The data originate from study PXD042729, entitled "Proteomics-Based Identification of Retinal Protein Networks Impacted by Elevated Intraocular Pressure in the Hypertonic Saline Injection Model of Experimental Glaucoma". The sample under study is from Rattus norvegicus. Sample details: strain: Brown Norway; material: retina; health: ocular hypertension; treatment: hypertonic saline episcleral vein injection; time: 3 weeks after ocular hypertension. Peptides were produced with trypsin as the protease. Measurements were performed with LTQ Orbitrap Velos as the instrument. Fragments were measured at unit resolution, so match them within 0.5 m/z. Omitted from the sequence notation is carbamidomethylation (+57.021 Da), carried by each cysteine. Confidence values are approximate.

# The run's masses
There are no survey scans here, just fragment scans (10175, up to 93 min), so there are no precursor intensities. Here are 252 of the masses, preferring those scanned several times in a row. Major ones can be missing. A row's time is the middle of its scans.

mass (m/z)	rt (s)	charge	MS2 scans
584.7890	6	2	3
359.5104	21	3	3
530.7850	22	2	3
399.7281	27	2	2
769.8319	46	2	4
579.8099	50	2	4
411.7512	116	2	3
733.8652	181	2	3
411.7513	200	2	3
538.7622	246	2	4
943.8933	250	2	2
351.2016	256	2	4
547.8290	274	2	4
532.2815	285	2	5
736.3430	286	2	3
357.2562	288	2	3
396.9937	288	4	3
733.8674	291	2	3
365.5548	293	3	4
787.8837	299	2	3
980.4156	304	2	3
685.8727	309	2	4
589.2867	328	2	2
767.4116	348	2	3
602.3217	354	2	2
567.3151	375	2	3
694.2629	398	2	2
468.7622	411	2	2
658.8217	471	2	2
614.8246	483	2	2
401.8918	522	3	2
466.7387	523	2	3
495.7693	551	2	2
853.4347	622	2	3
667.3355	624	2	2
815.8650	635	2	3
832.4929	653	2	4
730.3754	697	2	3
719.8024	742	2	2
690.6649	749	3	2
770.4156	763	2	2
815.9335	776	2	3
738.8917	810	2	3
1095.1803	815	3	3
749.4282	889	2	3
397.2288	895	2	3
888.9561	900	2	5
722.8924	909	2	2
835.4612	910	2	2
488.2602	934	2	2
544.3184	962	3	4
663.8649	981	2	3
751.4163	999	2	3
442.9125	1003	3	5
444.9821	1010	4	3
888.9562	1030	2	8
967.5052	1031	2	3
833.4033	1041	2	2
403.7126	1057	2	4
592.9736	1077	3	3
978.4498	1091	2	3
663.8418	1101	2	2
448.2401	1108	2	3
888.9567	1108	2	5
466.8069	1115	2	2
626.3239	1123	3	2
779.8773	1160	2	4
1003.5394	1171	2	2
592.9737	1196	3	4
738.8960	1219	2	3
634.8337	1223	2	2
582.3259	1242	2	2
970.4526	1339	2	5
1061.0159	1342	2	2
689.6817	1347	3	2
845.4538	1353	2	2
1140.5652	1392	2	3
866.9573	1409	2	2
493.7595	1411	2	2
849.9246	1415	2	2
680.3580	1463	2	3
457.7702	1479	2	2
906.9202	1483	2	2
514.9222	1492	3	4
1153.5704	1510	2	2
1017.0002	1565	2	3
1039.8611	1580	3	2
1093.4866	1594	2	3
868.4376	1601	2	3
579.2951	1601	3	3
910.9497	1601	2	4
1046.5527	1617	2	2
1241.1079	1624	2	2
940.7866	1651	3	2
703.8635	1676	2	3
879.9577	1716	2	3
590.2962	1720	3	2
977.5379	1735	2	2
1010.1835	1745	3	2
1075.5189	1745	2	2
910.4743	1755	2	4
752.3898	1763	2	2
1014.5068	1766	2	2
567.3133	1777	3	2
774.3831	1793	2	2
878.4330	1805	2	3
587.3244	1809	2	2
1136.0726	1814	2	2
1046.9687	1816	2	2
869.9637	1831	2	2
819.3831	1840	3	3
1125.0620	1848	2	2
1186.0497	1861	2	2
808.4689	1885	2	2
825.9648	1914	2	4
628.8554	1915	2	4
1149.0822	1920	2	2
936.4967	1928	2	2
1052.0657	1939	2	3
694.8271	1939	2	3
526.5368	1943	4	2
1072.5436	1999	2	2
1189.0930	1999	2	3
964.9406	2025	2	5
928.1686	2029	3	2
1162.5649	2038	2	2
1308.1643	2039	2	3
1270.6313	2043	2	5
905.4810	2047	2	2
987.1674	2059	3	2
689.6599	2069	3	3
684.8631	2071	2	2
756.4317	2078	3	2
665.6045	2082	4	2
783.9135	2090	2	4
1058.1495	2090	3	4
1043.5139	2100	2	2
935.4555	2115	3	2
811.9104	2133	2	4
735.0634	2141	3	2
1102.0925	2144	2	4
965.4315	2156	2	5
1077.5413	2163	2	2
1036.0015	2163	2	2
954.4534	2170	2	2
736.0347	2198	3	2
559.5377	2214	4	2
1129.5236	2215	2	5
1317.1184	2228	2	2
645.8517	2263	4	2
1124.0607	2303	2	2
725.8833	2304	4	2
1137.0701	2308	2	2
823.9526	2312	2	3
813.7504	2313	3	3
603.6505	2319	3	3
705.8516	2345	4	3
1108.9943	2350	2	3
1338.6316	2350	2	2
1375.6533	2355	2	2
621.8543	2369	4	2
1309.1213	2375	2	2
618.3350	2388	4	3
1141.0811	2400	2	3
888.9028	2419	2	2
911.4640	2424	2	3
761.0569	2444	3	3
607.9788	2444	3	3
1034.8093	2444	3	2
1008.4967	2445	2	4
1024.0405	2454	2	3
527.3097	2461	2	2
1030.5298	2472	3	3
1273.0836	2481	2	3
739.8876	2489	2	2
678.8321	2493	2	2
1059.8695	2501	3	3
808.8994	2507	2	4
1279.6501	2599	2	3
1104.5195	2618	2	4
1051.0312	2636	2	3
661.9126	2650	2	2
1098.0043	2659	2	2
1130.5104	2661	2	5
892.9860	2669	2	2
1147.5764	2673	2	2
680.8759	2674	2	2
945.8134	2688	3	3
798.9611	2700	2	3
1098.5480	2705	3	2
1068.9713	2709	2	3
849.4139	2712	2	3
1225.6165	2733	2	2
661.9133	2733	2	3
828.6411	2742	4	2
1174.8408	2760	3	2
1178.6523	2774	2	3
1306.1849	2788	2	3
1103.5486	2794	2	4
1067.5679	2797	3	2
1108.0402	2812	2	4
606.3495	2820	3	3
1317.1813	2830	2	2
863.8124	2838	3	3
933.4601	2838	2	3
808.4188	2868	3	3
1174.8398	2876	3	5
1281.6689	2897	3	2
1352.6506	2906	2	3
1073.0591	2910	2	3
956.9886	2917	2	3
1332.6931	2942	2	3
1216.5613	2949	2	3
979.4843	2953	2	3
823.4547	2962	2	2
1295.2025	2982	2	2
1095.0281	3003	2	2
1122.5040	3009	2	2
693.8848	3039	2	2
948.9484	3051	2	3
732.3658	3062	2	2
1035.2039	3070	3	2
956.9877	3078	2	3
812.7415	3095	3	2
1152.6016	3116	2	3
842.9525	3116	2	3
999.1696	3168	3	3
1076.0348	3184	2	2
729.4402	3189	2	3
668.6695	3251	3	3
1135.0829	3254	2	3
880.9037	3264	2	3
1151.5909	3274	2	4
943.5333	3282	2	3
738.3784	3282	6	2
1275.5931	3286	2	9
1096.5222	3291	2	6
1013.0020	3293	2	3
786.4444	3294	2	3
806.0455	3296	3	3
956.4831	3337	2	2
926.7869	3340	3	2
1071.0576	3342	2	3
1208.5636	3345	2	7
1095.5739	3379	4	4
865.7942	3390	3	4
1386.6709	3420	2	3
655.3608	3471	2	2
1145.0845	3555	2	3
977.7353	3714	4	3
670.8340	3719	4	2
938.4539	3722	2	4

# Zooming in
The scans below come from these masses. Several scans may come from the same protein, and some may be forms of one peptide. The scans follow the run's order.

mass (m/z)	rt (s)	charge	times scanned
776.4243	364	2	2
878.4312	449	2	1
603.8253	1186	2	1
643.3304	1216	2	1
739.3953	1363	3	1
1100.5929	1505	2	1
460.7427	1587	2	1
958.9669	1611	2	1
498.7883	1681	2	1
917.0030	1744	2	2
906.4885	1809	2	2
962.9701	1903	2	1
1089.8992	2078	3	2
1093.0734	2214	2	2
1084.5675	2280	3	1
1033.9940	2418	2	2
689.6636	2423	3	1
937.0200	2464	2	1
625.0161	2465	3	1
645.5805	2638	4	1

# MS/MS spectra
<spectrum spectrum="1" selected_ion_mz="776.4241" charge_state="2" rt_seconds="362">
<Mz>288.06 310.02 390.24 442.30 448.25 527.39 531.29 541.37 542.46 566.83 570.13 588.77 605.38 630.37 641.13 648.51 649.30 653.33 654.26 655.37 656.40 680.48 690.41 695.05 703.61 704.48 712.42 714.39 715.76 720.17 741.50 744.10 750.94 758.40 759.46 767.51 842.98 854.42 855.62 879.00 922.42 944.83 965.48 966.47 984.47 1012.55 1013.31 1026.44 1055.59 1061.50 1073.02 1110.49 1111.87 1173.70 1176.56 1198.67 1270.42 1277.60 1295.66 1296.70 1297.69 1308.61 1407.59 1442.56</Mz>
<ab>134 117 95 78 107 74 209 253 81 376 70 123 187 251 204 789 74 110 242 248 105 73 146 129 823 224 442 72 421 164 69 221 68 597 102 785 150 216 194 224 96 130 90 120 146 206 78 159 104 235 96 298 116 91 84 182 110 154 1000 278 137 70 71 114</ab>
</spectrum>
Possible identities:
#1 KQPSKEPSEVPTPK	98%
Source protein: High mobility group protein HMG-I/HMG-Y (Hmga1, A0A8I5ZXW2)
Annotated peaks:
442.30 → y_4
541.37 → y_5 or a_5
648.51 → y_12 2+
653.33 → y_6-NH3
680.48 → b_6-H2O
703.61 → b_13 2+ or y_13-H2O 2+
712.42 → y_13 2+
767.51 → precursor-H2O 2+
854.42 → y_8
965.48 → y_9-H2O
966.47 → y_9-NH3
1110.49 → b_10
1198.67 → y_11
1277.60 → y_12-H2O
1295.66 → y_12
1296.70 → y_12 isotope
1308.61 → b_12

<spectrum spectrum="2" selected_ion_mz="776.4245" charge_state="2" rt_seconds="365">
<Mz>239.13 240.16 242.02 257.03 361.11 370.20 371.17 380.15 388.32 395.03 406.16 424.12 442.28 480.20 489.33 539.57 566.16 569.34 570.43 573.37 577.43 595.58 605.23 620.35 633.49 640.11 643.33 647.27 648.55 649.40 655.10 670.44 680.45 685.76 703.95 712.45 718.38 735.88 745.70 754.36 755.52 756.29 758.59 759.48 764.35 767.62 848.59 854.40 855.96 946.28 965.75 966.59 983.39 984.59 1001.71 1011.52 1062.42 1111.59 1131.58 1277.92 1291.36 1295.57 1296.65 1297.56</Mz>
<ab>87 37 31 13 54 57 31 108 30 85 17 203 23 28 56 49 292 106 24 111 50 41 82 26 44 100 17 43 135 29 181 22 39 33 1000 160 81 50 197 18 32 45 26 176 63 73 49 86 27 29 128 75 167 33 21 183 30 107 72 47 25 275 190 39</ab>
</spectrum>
The same precursor as scan 1 and at about the same time. The peaks in common include that scan's y_4, y_8, y_12, y_12 2+ and y_13 2+.
Possible identities:
#1 KQPSKEPSEVPTPK	99%
Source protein: High mobility group protein HMG-I/HMG-Y (Hmga1, A0A8I5ZXW2)
Annotated peaks:
239.13 → b_2-H2O
424.12 → b_4-NH3
442.28 → y_4
569.34 → b_5
570.43 → b_5 isotope
648.55 → y_12 2+
655.10 → b_12 2+
680.45 → b_6-H2O
712.45 → y_13 2+
854.40 → y_8
983.39 → y_9
984.59 → y_9 isotope
1011.52 → b_9
1111.59 → y_10
1295.57 → y_12
1296.65 → y_12 isotope

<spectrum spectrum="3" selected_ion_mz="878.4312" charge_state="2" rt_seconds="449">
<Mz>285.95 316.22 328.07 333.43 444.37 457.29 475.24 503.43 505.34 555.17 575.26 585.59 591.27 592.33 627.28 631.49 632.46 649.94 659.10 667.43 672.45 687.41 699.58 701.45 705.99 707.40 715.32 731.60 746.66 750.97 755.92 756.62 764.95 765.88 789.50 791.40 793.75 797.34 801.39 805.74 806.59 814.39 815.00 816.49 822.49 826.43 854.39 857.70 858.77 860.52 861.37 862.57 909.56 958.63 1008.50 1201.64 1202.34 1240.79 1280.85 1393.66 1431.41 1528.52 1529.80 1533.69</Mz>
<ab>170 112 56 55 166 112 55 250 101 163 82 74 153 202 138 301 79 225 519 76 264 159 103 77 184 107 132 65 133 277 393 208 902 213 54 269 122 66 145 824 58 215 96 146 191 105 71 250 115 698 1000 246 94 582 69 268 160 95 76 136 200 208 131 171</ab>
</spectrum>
Possible identities:
#1 NLPDDENTPEKRAEK	99%
Source protein: Recoverin (Rcvrn, A6HFI9)
Annotated peaks:
503.43 → y_4
555.17 → b_5
631.49 → y_5
632.46 → y_5 isotope
659.10 → y_11 2+
667.43 → b_6-NH3
755.92 → y_13-H2O 2+
764.95 → y_13 2+
805.74 → b_14 2+
857.70 → y_7
858.77 → y_7 isotope
958.63 → y_8
1201.64 → y_10

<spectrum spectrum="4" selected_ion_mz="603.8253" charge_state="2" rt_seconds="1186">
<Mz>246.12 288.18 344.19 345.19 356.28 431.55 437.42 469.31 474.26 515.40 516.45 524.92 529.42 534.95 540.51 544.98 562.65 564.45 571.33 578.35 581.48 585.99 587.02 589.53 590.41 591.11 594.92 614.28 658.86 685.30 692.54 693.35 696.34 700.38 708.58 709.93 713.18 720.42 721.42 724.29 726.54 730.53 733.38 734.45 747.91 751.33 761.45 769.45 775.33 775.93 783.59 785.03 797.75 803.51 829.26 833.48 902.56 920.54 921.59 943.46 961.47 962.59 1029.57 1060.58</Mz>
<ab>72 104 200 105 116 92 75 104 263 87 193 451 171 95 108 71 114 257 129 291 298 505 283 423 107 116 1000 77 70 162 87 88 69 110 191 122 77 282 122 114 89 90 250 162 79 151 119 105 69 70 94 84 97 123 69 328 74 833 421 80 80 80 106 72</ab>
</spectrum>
Possible identities:
#1 GTKSLMDEVVK	99%
Source protein: Phosphoglycerate kinase 1 (Pgk1, P16617)
Annotated peaks:
246.12 → y_2
356.28 → b_4-H2O
469.31 → b_5-H2O
474.26 → y_4
524.92 → y_9 2+
571.33 → y_5-H2O
589.53 → y_5
590.41 → y_5 isotope
594.92 → precursor-H2O 2+
720.42 → y_6
721.42 → y_6 isotope
733.38 → b_7
833.48 → y_7
902.56 → y_8-H2O
920.54 → y_8
921.59 → y_8 isotope
943.46 → b_9-H2O
961.47 → b_9
1060.58 → b_10

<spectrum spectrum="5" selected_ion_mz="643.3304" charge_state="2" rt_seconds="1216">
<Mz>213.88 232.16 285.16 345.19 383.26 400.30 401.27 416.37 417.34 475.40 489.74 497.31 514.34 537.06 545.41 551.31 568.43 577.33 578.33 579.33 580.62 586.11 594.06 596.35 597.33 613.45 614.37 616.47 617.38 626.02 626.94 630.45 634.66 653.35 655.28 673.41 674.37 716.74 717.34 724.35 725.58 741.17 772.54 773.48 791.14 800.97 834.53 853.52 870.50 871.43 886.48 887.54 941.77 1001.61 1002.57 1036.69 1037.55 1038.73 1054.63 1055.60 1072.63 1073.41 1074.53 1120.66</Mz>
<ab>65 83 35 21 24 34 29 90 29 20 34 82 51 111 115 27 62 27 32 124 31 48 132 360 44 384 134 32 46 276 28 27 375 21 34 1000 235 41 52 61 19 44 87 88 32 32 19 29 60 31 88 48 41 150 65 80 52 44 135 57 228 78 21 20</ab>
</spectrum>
Possible identities:
#1 VNADNVGAEALGR	99%
Source protein: Hemoglobin subunit beta-2 (P11517) (or a close relative)
Annotated peaks:
232.16 → y_2
285.16 → b_3
345.19 → y_3
383.26 → b_4-NH3
400.30 → b_4
416.37 → y_4
417.34 → y_4 isotope
497.31 → b_5-NH3
514.34 → b_5
537.06 → y_11 2+
545.41 → y_5
594.06 → y_12 2+
596.35 → b_6-NH3
597.33 → b_6-NH3 isotope
613.45 → b_6
614.37 → b_6 isotope
616.47 → y_6
634.66 → precursor-H2O 2+
653.35 → b_7-NH3
673.41 → y_7
674.37 → y_7 isotope
724.35 → b_8-NH3
772.54 → y_8
853.52 → b_9-NH3
870.50 → b_9
871.43 → b_9 isotope
886.48 → y_9
887.54 → y_9 isotope
1001.61 → y_10
1002.57 → y_10 isotope
1036.69 → b_11-H2O
1054.63 → b_11
1072.63 → y_11

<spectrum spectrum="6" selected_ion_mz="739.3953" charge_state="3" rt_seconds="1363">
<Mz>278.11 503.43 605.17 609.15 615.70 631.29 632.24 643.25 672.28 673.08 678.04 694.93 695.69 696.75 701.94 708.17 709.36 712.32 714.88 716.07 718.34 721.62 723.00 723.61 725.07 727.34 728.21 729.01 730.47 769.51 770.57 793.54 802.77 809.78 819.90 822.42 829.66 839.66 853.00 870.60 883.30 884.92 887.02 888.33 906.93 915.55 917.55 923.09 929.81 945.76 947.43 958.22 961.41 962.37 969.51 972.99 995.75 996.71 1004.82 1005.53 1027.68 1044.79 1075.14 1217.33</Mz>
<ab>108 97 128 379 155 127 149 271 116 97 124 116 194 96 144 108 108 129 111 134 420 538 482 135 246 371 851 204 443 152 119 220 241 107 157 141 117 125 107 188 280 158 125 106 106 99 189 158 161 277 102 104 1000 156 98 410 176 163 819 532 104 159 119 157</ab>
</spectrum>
Possible identities:
#1 AHSSMVGVNLPQKAGGFLM[Oxidation]KK	90%
Source protein: Phosphoglycerate kinase 1 (Pgk1, P16617)
Annotated peaks:
721.62 → y_6-H2O
730.47 → b_15-H2O 2+
769.51 → b_8
802.77 → y_15 2+
917.55 → y_17 2+
961.41 → y_18 2+
995.75 → y_9
1004.82 → y_19 2+

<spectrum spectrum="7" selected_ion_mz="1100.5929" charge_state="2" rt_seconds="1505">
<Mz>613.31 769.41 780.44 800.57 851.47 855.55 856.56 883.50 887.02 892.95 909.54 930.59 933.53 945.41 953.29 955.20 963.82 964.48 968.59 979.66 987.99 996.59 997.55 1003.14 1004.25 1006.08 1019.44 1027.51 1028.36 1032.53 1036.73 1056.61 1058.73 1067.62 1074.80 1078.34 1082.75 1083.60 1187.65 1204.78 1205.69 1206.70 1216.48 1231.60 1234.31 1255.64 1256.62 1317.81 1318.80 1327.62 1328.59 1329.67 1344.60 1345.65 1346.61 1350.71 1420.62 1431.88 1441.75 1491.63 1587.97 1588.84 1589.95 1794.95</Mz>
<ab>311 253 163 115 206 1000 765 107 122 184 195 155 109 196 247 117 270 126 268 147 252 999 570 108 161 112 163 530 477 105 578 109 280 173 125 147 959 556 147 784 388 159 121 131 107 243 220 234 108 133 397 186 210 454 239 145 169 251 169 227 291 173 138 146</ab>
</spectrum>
Compared with scan 6, the neutral mass is about 15.99 Da lighter. The peaks in common include scan 6's b_8. Shifted by that mass, divided by the ion's charge: scan 6's y_9 to 979.66, y_17 2+ to 909.54, y_18 2+ to 953.29.
Possible identities:
#1 AHSSMVGVNLPQKAGGFLMKK	99%
Source protein: Phosphoglycerate kinase 1 (Pgk1, P16617)
Annotated peaks:
613.31 → b_6
769.41 → b_8
780.44 → y_7
851.47 → y_8
855.55 → a_9
883.50 → b_9
909.54 → y_17 2+
953.29 → y_18 2+
968.59 → a_10
979.66 → y_9
996.59 → b_10
997.55 → b_10 isotope
1027.51 → b_20 2+
1204.78 → y_11
1205.69 → y_11 isotope
1317.81 → y_12
1318.80 → y_12 isotope
1431.88 → y_13
1587.97 → y_15
1588.84 → y_15 isotope
1794.95 → b_18

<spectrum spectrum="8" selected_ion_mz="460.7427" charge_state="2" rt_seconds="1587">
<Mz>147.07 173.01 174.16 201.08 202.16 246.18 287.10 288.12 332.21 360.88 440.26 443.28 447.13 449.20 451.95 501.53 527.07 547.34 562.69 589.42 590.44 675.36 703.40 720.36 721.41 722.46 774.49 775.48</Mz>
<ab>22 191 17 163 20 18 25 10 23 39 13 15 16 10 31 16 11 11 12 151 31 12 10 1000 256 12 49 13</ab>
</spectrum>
Relative to scan 4, this peptide measures about 286.17 Da lighter. The peaks in common include that scan's y_2, y_5 and y_6. Moved by the same mass: that scan's b_10 to 774.49 (b_7 here).
Possible identities:
#1 SLMDEVVK	99%
Source protein: Phosphoglycerate kinase 1 (Pgk1, P16617)
Annotated peaks:
147.07 → y_1
173.01 → a_2
201.08 → b_2
246.18 → y_2
332.21 → b_3
360.88 → y_6 2+
451.95 → precursor-H2O 2+
589.42 → y_5
590.44 → y_5 isotope
720.36 → y_6
721.41 → y_6 isotope
774.49 → b_7
775.48 → b_7 isotope

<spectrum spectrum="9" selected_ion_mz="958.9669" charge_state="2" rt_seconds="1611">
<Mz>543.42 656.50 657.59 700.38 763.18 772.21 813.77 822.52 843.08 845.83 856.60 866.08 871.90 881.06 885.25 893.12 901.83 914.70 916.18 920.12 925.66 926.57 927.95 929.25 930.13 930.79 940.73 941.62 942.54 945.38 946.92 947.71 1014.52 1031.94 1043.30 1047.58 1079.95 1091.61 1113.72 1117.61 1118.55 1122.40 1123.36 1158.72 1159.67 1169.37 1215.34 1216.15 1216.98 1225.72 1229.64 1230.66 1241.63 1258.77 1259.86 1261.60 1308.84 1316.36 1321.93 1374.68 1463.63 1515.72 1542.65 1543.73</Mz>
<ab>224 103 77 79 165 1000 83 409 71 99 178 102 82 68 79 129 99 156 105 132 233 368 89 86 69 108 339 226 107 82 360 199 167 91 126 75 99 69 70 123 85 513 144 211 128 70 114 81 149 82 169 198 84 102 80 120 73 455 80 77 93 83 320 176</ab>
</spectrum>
Possible identities:
#1 SVSTPSEAGSQDDLGPLTR	99%
Source protein: Cytoplasmic dynein 1 intermediate chain 1 (Dync1i1, Q63100)
Annotated peaks:
543.42 → y_5
656.50 → y_6
772.21 → y_15 2+
822.52 → y_16 2+
866.08 → y_17 2+
885.25 → b_10-H2O
1014.52 → y_9
1158.72 → y_11
1159.67 → y_11 isotope
1229.64 → y_12
1261.60 → b_13
1374.68 → b_14
1542.65 → y_15
1543.73 → y_15 isotope

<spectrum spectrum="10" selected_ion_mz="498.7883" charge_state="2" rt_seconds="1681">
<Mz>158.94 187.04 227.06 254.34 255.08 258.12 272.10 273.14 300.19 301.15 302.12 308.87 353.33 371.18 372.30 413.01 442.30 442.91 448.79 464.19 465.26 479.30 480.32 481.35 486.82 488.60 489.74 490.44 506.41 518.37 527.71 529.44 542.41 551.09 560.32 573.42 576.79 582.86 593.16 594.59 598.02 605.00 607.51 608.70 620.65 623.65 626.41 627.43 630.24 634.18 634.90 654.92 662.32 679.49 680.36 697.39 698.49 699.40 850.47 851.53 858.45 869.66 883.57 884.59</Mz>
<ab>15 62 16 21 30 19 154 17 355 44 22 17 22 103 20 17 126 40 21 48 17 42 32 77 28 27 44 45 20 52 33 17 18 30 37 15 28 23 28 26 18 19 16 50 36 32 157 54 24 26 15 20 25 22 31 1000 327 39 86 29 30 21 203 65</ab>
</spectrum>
Possible identities:
#1 IWAFFGKK	99%
Source protein: Recoverin (Rcvrn, A6HFI9)
Annotated peaks:
272.10 → a_2
300.19 → b_2
353.33 → b_3-H2O
371.18 → b_3
372.30 → b_3 isotope
442.30 → y_7 2+
479.30 → y_4
489.74 → precursor-H2O 2+
518.37 → b_4
626.41 → y_5
627.43 → y_5 isotope
680.36 → y_6-NH3
697.39 → y_6
698.49 → y_6 isotope
850.47 → b_7
851.53 → b_7 isotope
883.57 → y_7
884.59 → y_7 isotope

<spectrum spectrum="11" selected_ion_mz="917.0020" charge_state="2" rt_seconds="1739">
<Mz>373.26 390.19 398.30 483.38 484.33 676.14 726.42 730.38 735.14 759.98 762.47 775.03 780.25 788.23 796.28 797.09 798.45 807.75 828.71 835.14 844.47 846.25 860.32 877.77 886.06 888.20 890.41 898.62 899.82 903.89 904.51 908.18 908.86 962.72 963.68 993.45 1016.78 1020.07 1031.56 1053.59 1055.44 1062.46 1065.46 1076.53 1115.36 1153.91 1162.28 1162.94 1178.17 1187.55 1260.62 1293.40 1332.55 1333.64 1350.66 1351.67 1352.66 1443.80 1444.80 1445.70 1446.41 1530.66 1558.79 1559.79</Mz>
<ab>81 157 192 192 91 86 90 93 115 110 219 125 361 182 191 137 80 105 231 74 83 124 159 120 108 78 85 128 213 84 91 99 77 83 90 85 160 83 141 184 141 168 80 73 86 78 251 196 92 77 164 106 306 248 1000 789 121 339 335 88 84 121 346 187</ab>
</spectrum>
Possible identities:
#1 IKAAVPSIKFCLDN[Deamidated]GAK	90%
Source protein: Phosphoglycerate kinase 1 (Pgk1, P16617)
Annotated peaks:
373.26 → y_4-NH3
390.19 → y_4
483.38 → b_5
762.47 → b_8-H2O
780.25 → b_14 2+
835.14 → b_16-H2O 2+
908.18 → precursor-H2O 2+
1053.59 → y_9
1187.55 → a_11
1350.66 → y_12
1351.67 → y_12 isotope
1443.80 → b_13
1444.80 → b_13 isotope
1558.79 → b_14
1559.79 → b_14 isotope

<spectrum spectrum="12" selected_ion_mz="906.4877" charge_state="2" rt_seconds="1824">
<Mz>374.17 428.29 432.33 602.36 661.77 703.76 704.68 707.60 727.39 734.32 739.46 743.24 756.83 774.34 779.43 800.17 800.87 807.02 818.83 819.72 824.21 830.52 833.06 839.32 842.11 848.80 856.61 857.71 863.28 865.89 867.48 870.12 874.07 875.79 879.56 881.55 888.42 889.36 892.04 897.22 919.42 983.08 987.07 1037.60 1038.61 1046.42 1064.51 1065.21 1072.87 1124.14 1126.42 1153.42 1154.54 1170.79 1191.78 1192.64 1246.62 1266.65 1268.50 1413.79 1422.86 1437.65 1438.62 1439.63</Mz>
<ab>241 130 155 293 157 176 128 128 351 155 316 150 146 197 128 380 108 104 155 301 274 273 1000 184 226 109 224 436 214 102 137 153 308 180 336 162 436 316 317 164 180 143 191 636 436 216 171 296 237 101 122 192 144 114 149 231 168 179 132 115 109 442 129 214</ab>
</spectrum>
Possible identities:
#1 VINAFDDGLKHLDNLK	99%
Source protein: Hemoglobin subunit beta-2 (P11517) (or a close relative)
Annotated peaks:
374.17 → y_3
602.36 → y_5
739.46 → y_6
867.48 → y_7
1037.60 → y_9
1038.61 → y_9 isotope
1192.64 → b_11-H2O

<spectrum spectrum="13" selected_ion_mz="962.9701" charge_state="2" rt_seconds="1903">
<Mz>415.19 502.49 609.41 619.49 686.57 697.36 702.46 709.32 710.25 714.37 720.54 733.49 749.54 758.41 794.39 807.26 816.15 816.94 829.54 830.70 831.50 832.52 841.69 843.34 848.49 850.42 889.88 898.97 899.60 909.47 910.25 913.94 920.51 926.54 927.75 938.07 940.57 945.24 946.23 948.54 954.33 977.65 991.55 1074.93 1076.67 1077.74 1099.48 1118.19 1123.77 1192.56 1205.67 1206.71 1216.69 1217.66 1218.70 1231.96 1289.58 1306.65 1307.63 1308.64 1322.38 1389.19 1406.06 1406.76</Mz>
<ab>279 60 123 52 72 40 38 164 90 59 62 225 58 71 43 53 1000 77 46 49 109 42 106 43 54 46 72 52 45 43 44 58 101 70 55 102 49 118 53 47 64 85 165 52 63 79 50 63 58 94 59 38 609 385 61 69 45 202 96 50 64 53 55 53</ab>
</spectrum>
Possible identities:
#1 FFPDSDPKAYAQHVFR	90%
Source protein: Recoverin (Rcvrn, A6HFI9)
Annotated peaks:
709.32 → b_6
710.25 → b_6 isotope
816.15 → y_14 2+
920.51 → y_7
991.55 → y_8
1216.69 → y_10
1217.66 → y_10 isotope

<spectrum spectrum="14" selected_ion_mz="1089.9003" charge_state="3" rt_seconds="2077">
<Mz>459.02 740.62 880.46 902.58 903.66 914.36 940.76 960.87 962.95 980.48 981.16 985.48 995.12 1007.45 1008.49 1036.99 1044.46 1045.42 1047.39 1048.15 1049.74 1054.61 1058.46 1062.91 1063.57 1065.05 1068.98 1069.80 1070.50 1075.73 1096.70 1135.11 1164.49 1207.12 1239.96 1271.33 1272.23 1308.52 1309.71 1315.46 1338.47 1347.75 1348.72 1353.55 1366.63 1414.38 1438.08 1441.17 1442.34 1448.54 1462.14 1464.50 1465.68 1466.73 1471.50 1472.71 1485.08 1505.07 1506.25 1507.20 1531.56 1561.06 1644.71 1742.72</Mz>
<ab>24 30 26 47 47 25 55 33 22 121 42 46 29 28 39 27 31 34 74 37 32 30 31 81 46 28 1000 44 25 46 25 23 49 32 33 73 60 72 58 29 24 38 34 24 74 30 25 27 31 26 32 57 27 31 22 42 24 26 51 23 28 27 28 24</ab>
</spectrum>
Possible identities:
#1 SVVLM[Oxidation]SHLGRPDGVPM[Oxidation]PDKYSLEPVAAELK	90%
Source protein: Phosphoglycerate kinase 1 (Pgk1, P16617)
Annotated peaks:
980.48 → y_18 2+
1096.70 → b_10
1164.49 → y_21 2+
1308.52 → b_12
1309.71 → b_12 isotope

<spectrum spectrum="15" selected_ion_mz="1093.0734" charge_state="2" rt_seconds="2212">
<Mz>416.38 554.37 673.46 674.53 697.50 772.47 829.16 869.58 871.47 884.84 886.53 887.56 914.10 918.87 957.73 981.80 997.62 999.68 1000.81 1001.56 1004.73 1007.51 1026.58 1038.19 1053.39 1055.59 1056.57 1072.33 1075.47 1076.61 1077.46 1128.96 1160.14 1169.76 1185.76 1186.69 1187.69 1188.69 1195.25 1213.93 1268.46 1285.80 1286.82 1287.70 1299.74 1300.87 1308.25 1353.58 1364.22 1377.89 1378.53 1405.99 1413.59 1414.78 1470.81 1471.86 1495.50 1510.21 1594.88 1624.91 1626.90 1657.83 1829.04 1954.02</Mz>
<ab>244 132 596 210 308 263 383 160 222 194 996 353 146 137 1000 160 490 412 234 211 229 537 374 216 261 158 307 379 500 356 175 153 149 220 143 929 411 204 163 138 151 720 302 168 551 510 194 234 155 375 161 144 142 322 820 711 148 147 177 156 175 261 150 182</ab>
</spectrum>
Compared with scan 5, the neutral mass is about 899.49 Da heavier. Recurring here: that scan's y_7, y_9 and y_10. Shifted by that mass: that scan's b_4 to 1299.74 (b_13 here), b_11 to 1954.02 (b_20 here).
Possible identities:
#1 ATVSGLWGKVNADNVGAEALGR	99%
Source protein: Hemoglobin subunit beta-2 (P11517) (or a close relative)
Annotated peaks:
416.38 → y_4 or b_5
673.46 → y_7
674.53 → y_7 isotope
697.50 → b_7-H2O
772.47 → b_8 or y_8
829.16 → y_16 2+
869.58 → y_9-NH3
886.53 → y_9
887.56 → y_9 isotope
914.10 → y_18 2+
957.73 → y_19 2+
999.68 → b_10
1000.81 → b_10 isotope
1001.56 → y_10
1007.51 → y_20 2+
1055.59 → y_11-NH3
1186.69 → y_12
1187.69 → y_12 isotope
1285.80 → y_13
1286.82 → y_13 isotope
1299.74 → b_13
1300.87 → b_13 isotope
1470.81 → y_15
1471.86 → y_15 isotope
1954.02 → b_20

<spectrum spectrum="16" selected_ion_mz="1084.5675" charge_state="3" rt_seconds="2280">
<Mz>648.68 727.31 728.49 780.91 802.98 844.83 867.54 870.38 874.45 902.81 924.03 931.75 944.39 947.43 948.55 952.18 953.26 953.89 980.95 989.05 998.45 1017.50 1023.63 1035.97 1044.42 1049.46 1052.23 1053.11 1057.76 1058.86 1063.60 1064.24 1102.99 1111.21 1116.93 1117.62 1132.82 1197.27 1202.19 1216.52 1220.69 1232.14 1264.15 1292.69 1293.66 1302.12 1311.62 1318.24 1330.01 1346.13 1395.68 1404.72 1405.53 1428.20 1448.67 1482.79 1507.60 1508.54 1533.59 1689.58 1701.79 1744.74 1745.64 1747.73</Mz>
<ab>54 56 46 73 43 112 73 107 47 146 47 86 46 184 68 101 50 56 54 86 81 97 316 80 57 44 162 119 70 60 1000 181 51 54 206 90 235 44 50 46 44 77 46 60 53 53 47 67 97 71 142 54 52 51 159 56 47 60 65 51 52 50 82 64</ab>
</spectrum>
Possible identities:
#1 SVVLMSHLGRPDGVPM[Oxidation]PDKYSLEPVAAELK	90%
Source protein: Phosphoglycerate kinase 1 (Pgk1, P16617)
Annotated peaks:
727.31 → y_7
867.54 → b_8
902.81 → y_16 2+
931.75 → b_26 3+
952.18 → y_17 2+
998.45 → b_28 3+
1017.50 → b_19 2+
1063.60 → b_10-NH3
1292.69 → b_12
1293.66 → b_12 isotope
1311.62 → b_24 2+
1318.24 → y_24 2+
1448.67 → b_14

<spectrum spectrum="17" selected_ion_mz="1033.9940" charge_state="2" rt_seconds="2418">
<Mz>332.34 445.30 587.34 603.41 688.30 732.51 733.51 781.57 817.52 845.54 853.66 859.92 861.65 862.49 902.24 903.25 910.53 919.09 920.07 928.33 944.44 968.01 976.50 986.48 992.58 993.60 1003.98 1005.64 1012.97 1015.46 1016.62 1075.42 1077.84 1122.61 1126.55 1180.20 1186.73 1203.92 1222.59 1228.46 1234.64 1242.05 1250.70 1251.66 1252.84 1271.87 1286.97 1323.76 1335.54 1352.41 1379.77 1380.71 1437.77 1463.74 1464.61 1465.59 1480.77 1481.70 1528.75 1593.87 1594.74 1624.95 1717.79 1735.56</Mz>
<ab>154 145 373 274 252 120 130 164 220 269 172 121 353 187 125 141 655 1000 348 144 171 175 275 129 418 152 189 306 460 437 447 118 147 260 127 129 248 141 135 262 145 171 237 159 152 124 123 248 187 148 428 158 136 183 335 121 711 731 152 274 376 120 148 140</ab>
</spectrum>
Possible identities:
#1 DDDKLTEEEFIEGTLANK	99%
Source protein: Recoverin (Rcvrn, A6HFI9)
Annotated peaks:
332.34 → y_3
445.30 → y_4
587.34 → b_5
603.41 → y_6
688.30 → b_6
732.51 → y_7
817.52 → b_7
845.54 → y_8
861.65 → y_15 2+
919.09 → y_16 2+
976.50 → y_17 2+
992.58 → y_9
993.60 → y_9 isotope
1075.42 → b_9
1222.59 → b_10
1250.70 → y_11
1251.66 → y_11 isotope
1335.54 → b_11
1379.77 → y_12
1380.71 → y_12 isotope
1463.74 → y_13-NH3
1464.61 → b_12
1465.59 → b_12 isotope
1480.77 → y_13
1481.70 → y_13 isotope
1593.87 → y_14
1717.79 → b_15-H2O

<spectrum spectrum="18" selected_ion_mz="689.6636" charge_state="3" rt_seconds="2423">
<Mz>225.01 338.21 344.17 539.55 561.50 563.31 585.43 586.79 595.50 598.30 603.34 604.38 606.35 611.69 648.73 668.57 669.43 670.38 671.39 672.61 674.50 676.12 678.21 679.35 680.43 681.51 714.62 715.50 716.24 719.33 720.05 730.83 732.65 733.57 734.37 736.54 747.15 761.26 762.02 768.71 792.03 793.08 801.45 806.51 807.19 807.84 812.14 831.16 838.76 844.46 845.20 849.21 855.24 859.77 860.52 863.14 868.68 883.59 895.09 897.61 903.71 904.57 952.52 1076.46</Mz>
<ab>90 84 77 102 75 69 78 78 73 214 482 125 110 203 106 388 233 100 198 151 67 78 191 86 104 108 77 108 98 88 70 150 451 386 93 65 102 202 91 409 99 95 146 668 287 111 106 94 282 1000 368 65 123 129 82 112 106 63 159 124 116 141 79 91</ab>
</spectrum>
Possible identities:
#1 DDDKLTEEEFIEGTLANK	99%
Source protein: Recoverin (Rcvrn, A6HFI9)
Annotated peaks:
561.50 → y_10 2+
585.43 → y_6-H2O
603.34 → y_6
604.38 → y_6 isotope
611.69 → b_10 2+
668.57 → b_11 2+
732.65 → b_12 2+ or y_7
761.26 → b_13 2+
812.14 → b_14 2+
845.20 → y_8
868.68 → b_15 2+
895.09 → b_16-H2O 2+

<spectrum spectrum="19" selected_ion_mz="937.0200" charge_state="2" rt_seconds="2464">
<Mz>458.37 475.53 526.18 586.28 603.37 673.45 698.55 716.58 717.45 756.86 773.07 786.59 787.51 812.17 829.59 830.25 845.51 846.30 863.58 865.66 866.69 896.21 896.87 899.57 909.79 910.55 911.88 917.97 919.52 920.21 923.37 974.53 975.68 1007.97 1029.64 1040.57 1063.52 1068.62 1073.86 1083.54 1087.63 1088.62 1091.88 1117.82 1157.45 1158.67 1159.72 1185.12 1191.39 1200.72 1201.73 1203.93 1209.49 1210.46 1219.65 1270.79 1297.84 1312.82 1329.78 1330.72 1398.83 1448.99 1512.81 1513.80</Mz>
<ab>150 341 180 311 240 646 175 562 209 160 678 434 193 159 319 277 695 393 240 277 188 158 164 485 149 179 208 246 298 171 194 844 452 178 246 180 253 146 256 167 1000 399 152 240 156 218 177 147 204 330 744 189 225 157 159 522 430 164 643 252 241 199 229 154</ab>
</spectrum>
Possible identities:
#1 SGALSKEILEELQLNTK	99%
Source protein: Recoverin (Rcvrn, A6HFI9)
Annotated peaks:
458.37 → y_4-NH3
475.53 → y_4
603.37 → y_5
673.45 → b_7
716.58 → y_6
717.45 → y_6 isotope
773.07 → y_13 2+
786.59 → b_8
787.51 → b_8 isotope
829.59 → y_14 2+
845.51 → y_7
899.57 → b_9
974.53 → y_8
975.68 → y_8 isotope
1087.63 → y_9
1088.62 → y_9 isotope
1200.72 → y_10
1270.79 → b_12
1329.78 → y_11
1330.72 → y_11 isotope
1398.83 → b_13

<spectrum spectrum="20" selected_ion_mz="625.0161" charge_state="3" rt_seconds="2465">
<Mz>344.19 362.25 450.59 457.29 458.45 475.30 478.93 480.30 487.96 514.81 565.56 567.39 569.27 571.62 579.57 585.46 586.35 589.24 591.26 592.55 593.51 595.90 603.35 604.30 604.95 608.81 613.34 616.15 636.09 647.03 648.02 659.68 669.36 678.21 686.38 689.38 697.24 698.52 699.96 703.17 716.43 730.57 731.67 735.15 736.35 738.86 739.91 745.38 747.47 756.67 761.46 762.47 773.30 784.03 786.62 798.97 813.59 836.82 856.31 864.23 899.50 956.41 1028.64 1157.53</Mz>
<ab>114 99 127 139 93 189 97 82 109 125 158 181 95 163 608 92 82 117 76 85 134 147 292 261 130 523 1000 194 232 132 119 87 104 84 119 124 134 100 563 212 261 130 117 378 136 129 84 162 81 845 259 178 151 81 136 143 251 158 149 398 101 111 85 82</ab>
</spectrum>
The same neutral mass as scan 19, in a different charge state and at about the same time. Shared peaks include scan 19's b_8, b_9, y_4, y_5, y_6 and y_13 2+.
Possible identities:
#1 SGALSKEILEELQLNTK	99%
Source protein: Recoverin (Rcvrn, A6HFI9)
Annotated peaks:
344.19 → y_3-H2O
362.25 → y_3
450.59 → b_9 2+
457.29 → y_4-H2O
475.30 → y_4
487.96 → y_8 2+
514.81 → b_10 2+
579.57 → b_11 2+
603.35 → y_5
636.09 → b_12 2+
699.96 → b_13 2+
716.43 → y_6
756.67 → b_14 2+
773.30 → y_13 2+
786.62 → b_8
813.59 → b_15 2+
864.23 → b_16 2+
899.50 → b_9
1028.64 → b_10
1157.53 → b_11

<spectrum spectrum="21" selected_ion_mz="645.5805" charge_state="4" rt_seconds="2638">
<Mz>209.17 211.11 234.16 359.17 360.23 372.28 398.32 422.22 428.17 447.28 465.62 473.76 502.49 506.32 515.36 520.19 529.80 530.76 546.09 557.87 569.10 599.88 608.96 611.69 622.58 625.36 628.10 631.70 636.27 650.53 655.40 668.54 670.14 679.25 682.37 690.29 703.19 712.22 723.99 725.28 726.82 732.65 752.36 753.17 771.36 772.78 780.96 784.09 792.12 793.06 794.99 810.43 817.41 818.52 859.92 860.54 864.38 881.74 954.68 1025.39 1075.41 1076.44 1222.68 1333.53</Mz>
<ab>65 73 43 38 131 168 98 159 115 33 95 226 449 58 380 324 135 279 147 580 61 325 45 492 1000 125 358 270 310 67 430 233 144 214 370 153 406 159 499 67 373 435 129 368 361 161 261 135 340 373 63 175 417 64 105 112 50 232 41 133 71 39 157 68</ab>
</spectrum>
Possible identities:
#1 DDDKLTEEEFIEGTLANKEILR with an M+1 precursor	99%
Source protein: Recoverin (Rcvrn, A6HFI9)
Annotated peaks:
422.22 → y_7 2+
473.76 → b_8 2+
557.87 → y_10 2+
611.69 → b_10 2+
622.58 → y_11 2+
668.54 → b_11 2+
670.14 → y_12-H2O 2+ or b_6-H2O
679.25 → y_12 2+
723.99 → b_12-H2O 2+
726.82 → b_19 3+
732.65 → b_12 2+
752.36 → y_13 2+ or b_13-H2O 2+
817.41 → b_7
818.52 → b_7 isotope
881.74 → y_15 2+
1025.39 → b_18 2+
1075.41 → b_9
1076.44 → b_9 isotope
1222.68 → b_10

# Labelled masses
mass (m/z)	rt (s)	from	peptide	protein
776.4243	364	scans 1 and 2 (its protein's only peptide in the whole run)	KQPSKEPSEVPTPK	Hmga1 (rests on one peptide)
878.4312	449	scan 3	NLPDDENTPEKRAEK	Rcvrn
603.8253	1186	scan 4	GTKSLMDEVVK	Pgk1
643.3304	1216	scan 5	VNADNVGAEALGR	Hemoglobin subunit beta-2 (P11517) (or a close relative)
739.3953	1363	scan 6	AHSSMVGVNLPQKAGGFLM[Oxidation]KK	Pgk1
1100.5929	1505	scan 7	AHSSMVGVNLPQKAGGFLMKK	Pgk1
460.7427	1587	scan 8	SLMDEVVK	Pgk1
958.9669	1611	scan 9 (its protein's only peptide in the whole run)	SVSTPSEAGSQDDLGPLTR	Dync1i1 (rests on one peptide)
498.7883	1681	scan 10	IWAFFGKK	Rcvrn
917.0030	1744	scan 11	IKAAVPSIKFCLDN[Deamidated]GAK	Pgk1
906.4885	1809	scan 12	VINAFDDGLKHLDNLK	Hemoglobin subunit beta-2 (P11517) (or a close relative)
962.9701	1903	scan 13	FFPDSDPKAYAQHVFR	Rcvrn
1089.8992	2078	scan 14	SVVLM[Oxidation]SHLGRPDGVPM[Oxidation]PDKYSLEPVAAELK	Pgk1
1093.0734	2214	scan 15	ATVSGLWGKVNADNVGAEALGR	Hemoglobin subunit beta-2 (P11517) (or a close relative)
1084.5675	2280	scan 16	SVVLMSHLGRPDGVPM[Oxidation]PDKYSLEPVAAELK	Pgk1
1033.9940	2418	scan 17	DDDKLTEEEFIEGTLANK	Rcvrn
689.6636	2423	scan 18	DDDKLTEEEFIEGTLANK	Rcvrn
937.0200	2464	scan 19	SGALSKEILEELQLNTK	Rcvrn
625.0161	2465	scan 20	SGALSKEILEELQLNTK	Rcvrn
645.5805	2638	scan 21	DDDKLTEEEFIEGTLANKEILR with an M+1 precursor	Rcvrn

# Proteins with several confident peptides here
- Scans 3, 10, 13, 17, 18, 19, 20 and 21: 6 peptides of Recoverin (Rcvrn, A6HFI9). These scans cover residues 6-22, 56-71 and 140-184 of its 202 residues.
- Scans 4, 6, 7, 8, 11, 14 and 16: 5 peptides of Phosphoglycerate kinase 1 (Pgk1, P16617). These scans cover residues 40-86, 172-192 and 351-361 of its 417 residues.
- Scans 5, 12 and 15: 3 peptides of Hemoglobin subunit beta-2 (P11517). These scans cover residues 10-31 and 68-83 of its 147 residues. 1 of the peptides could also come from a close relative.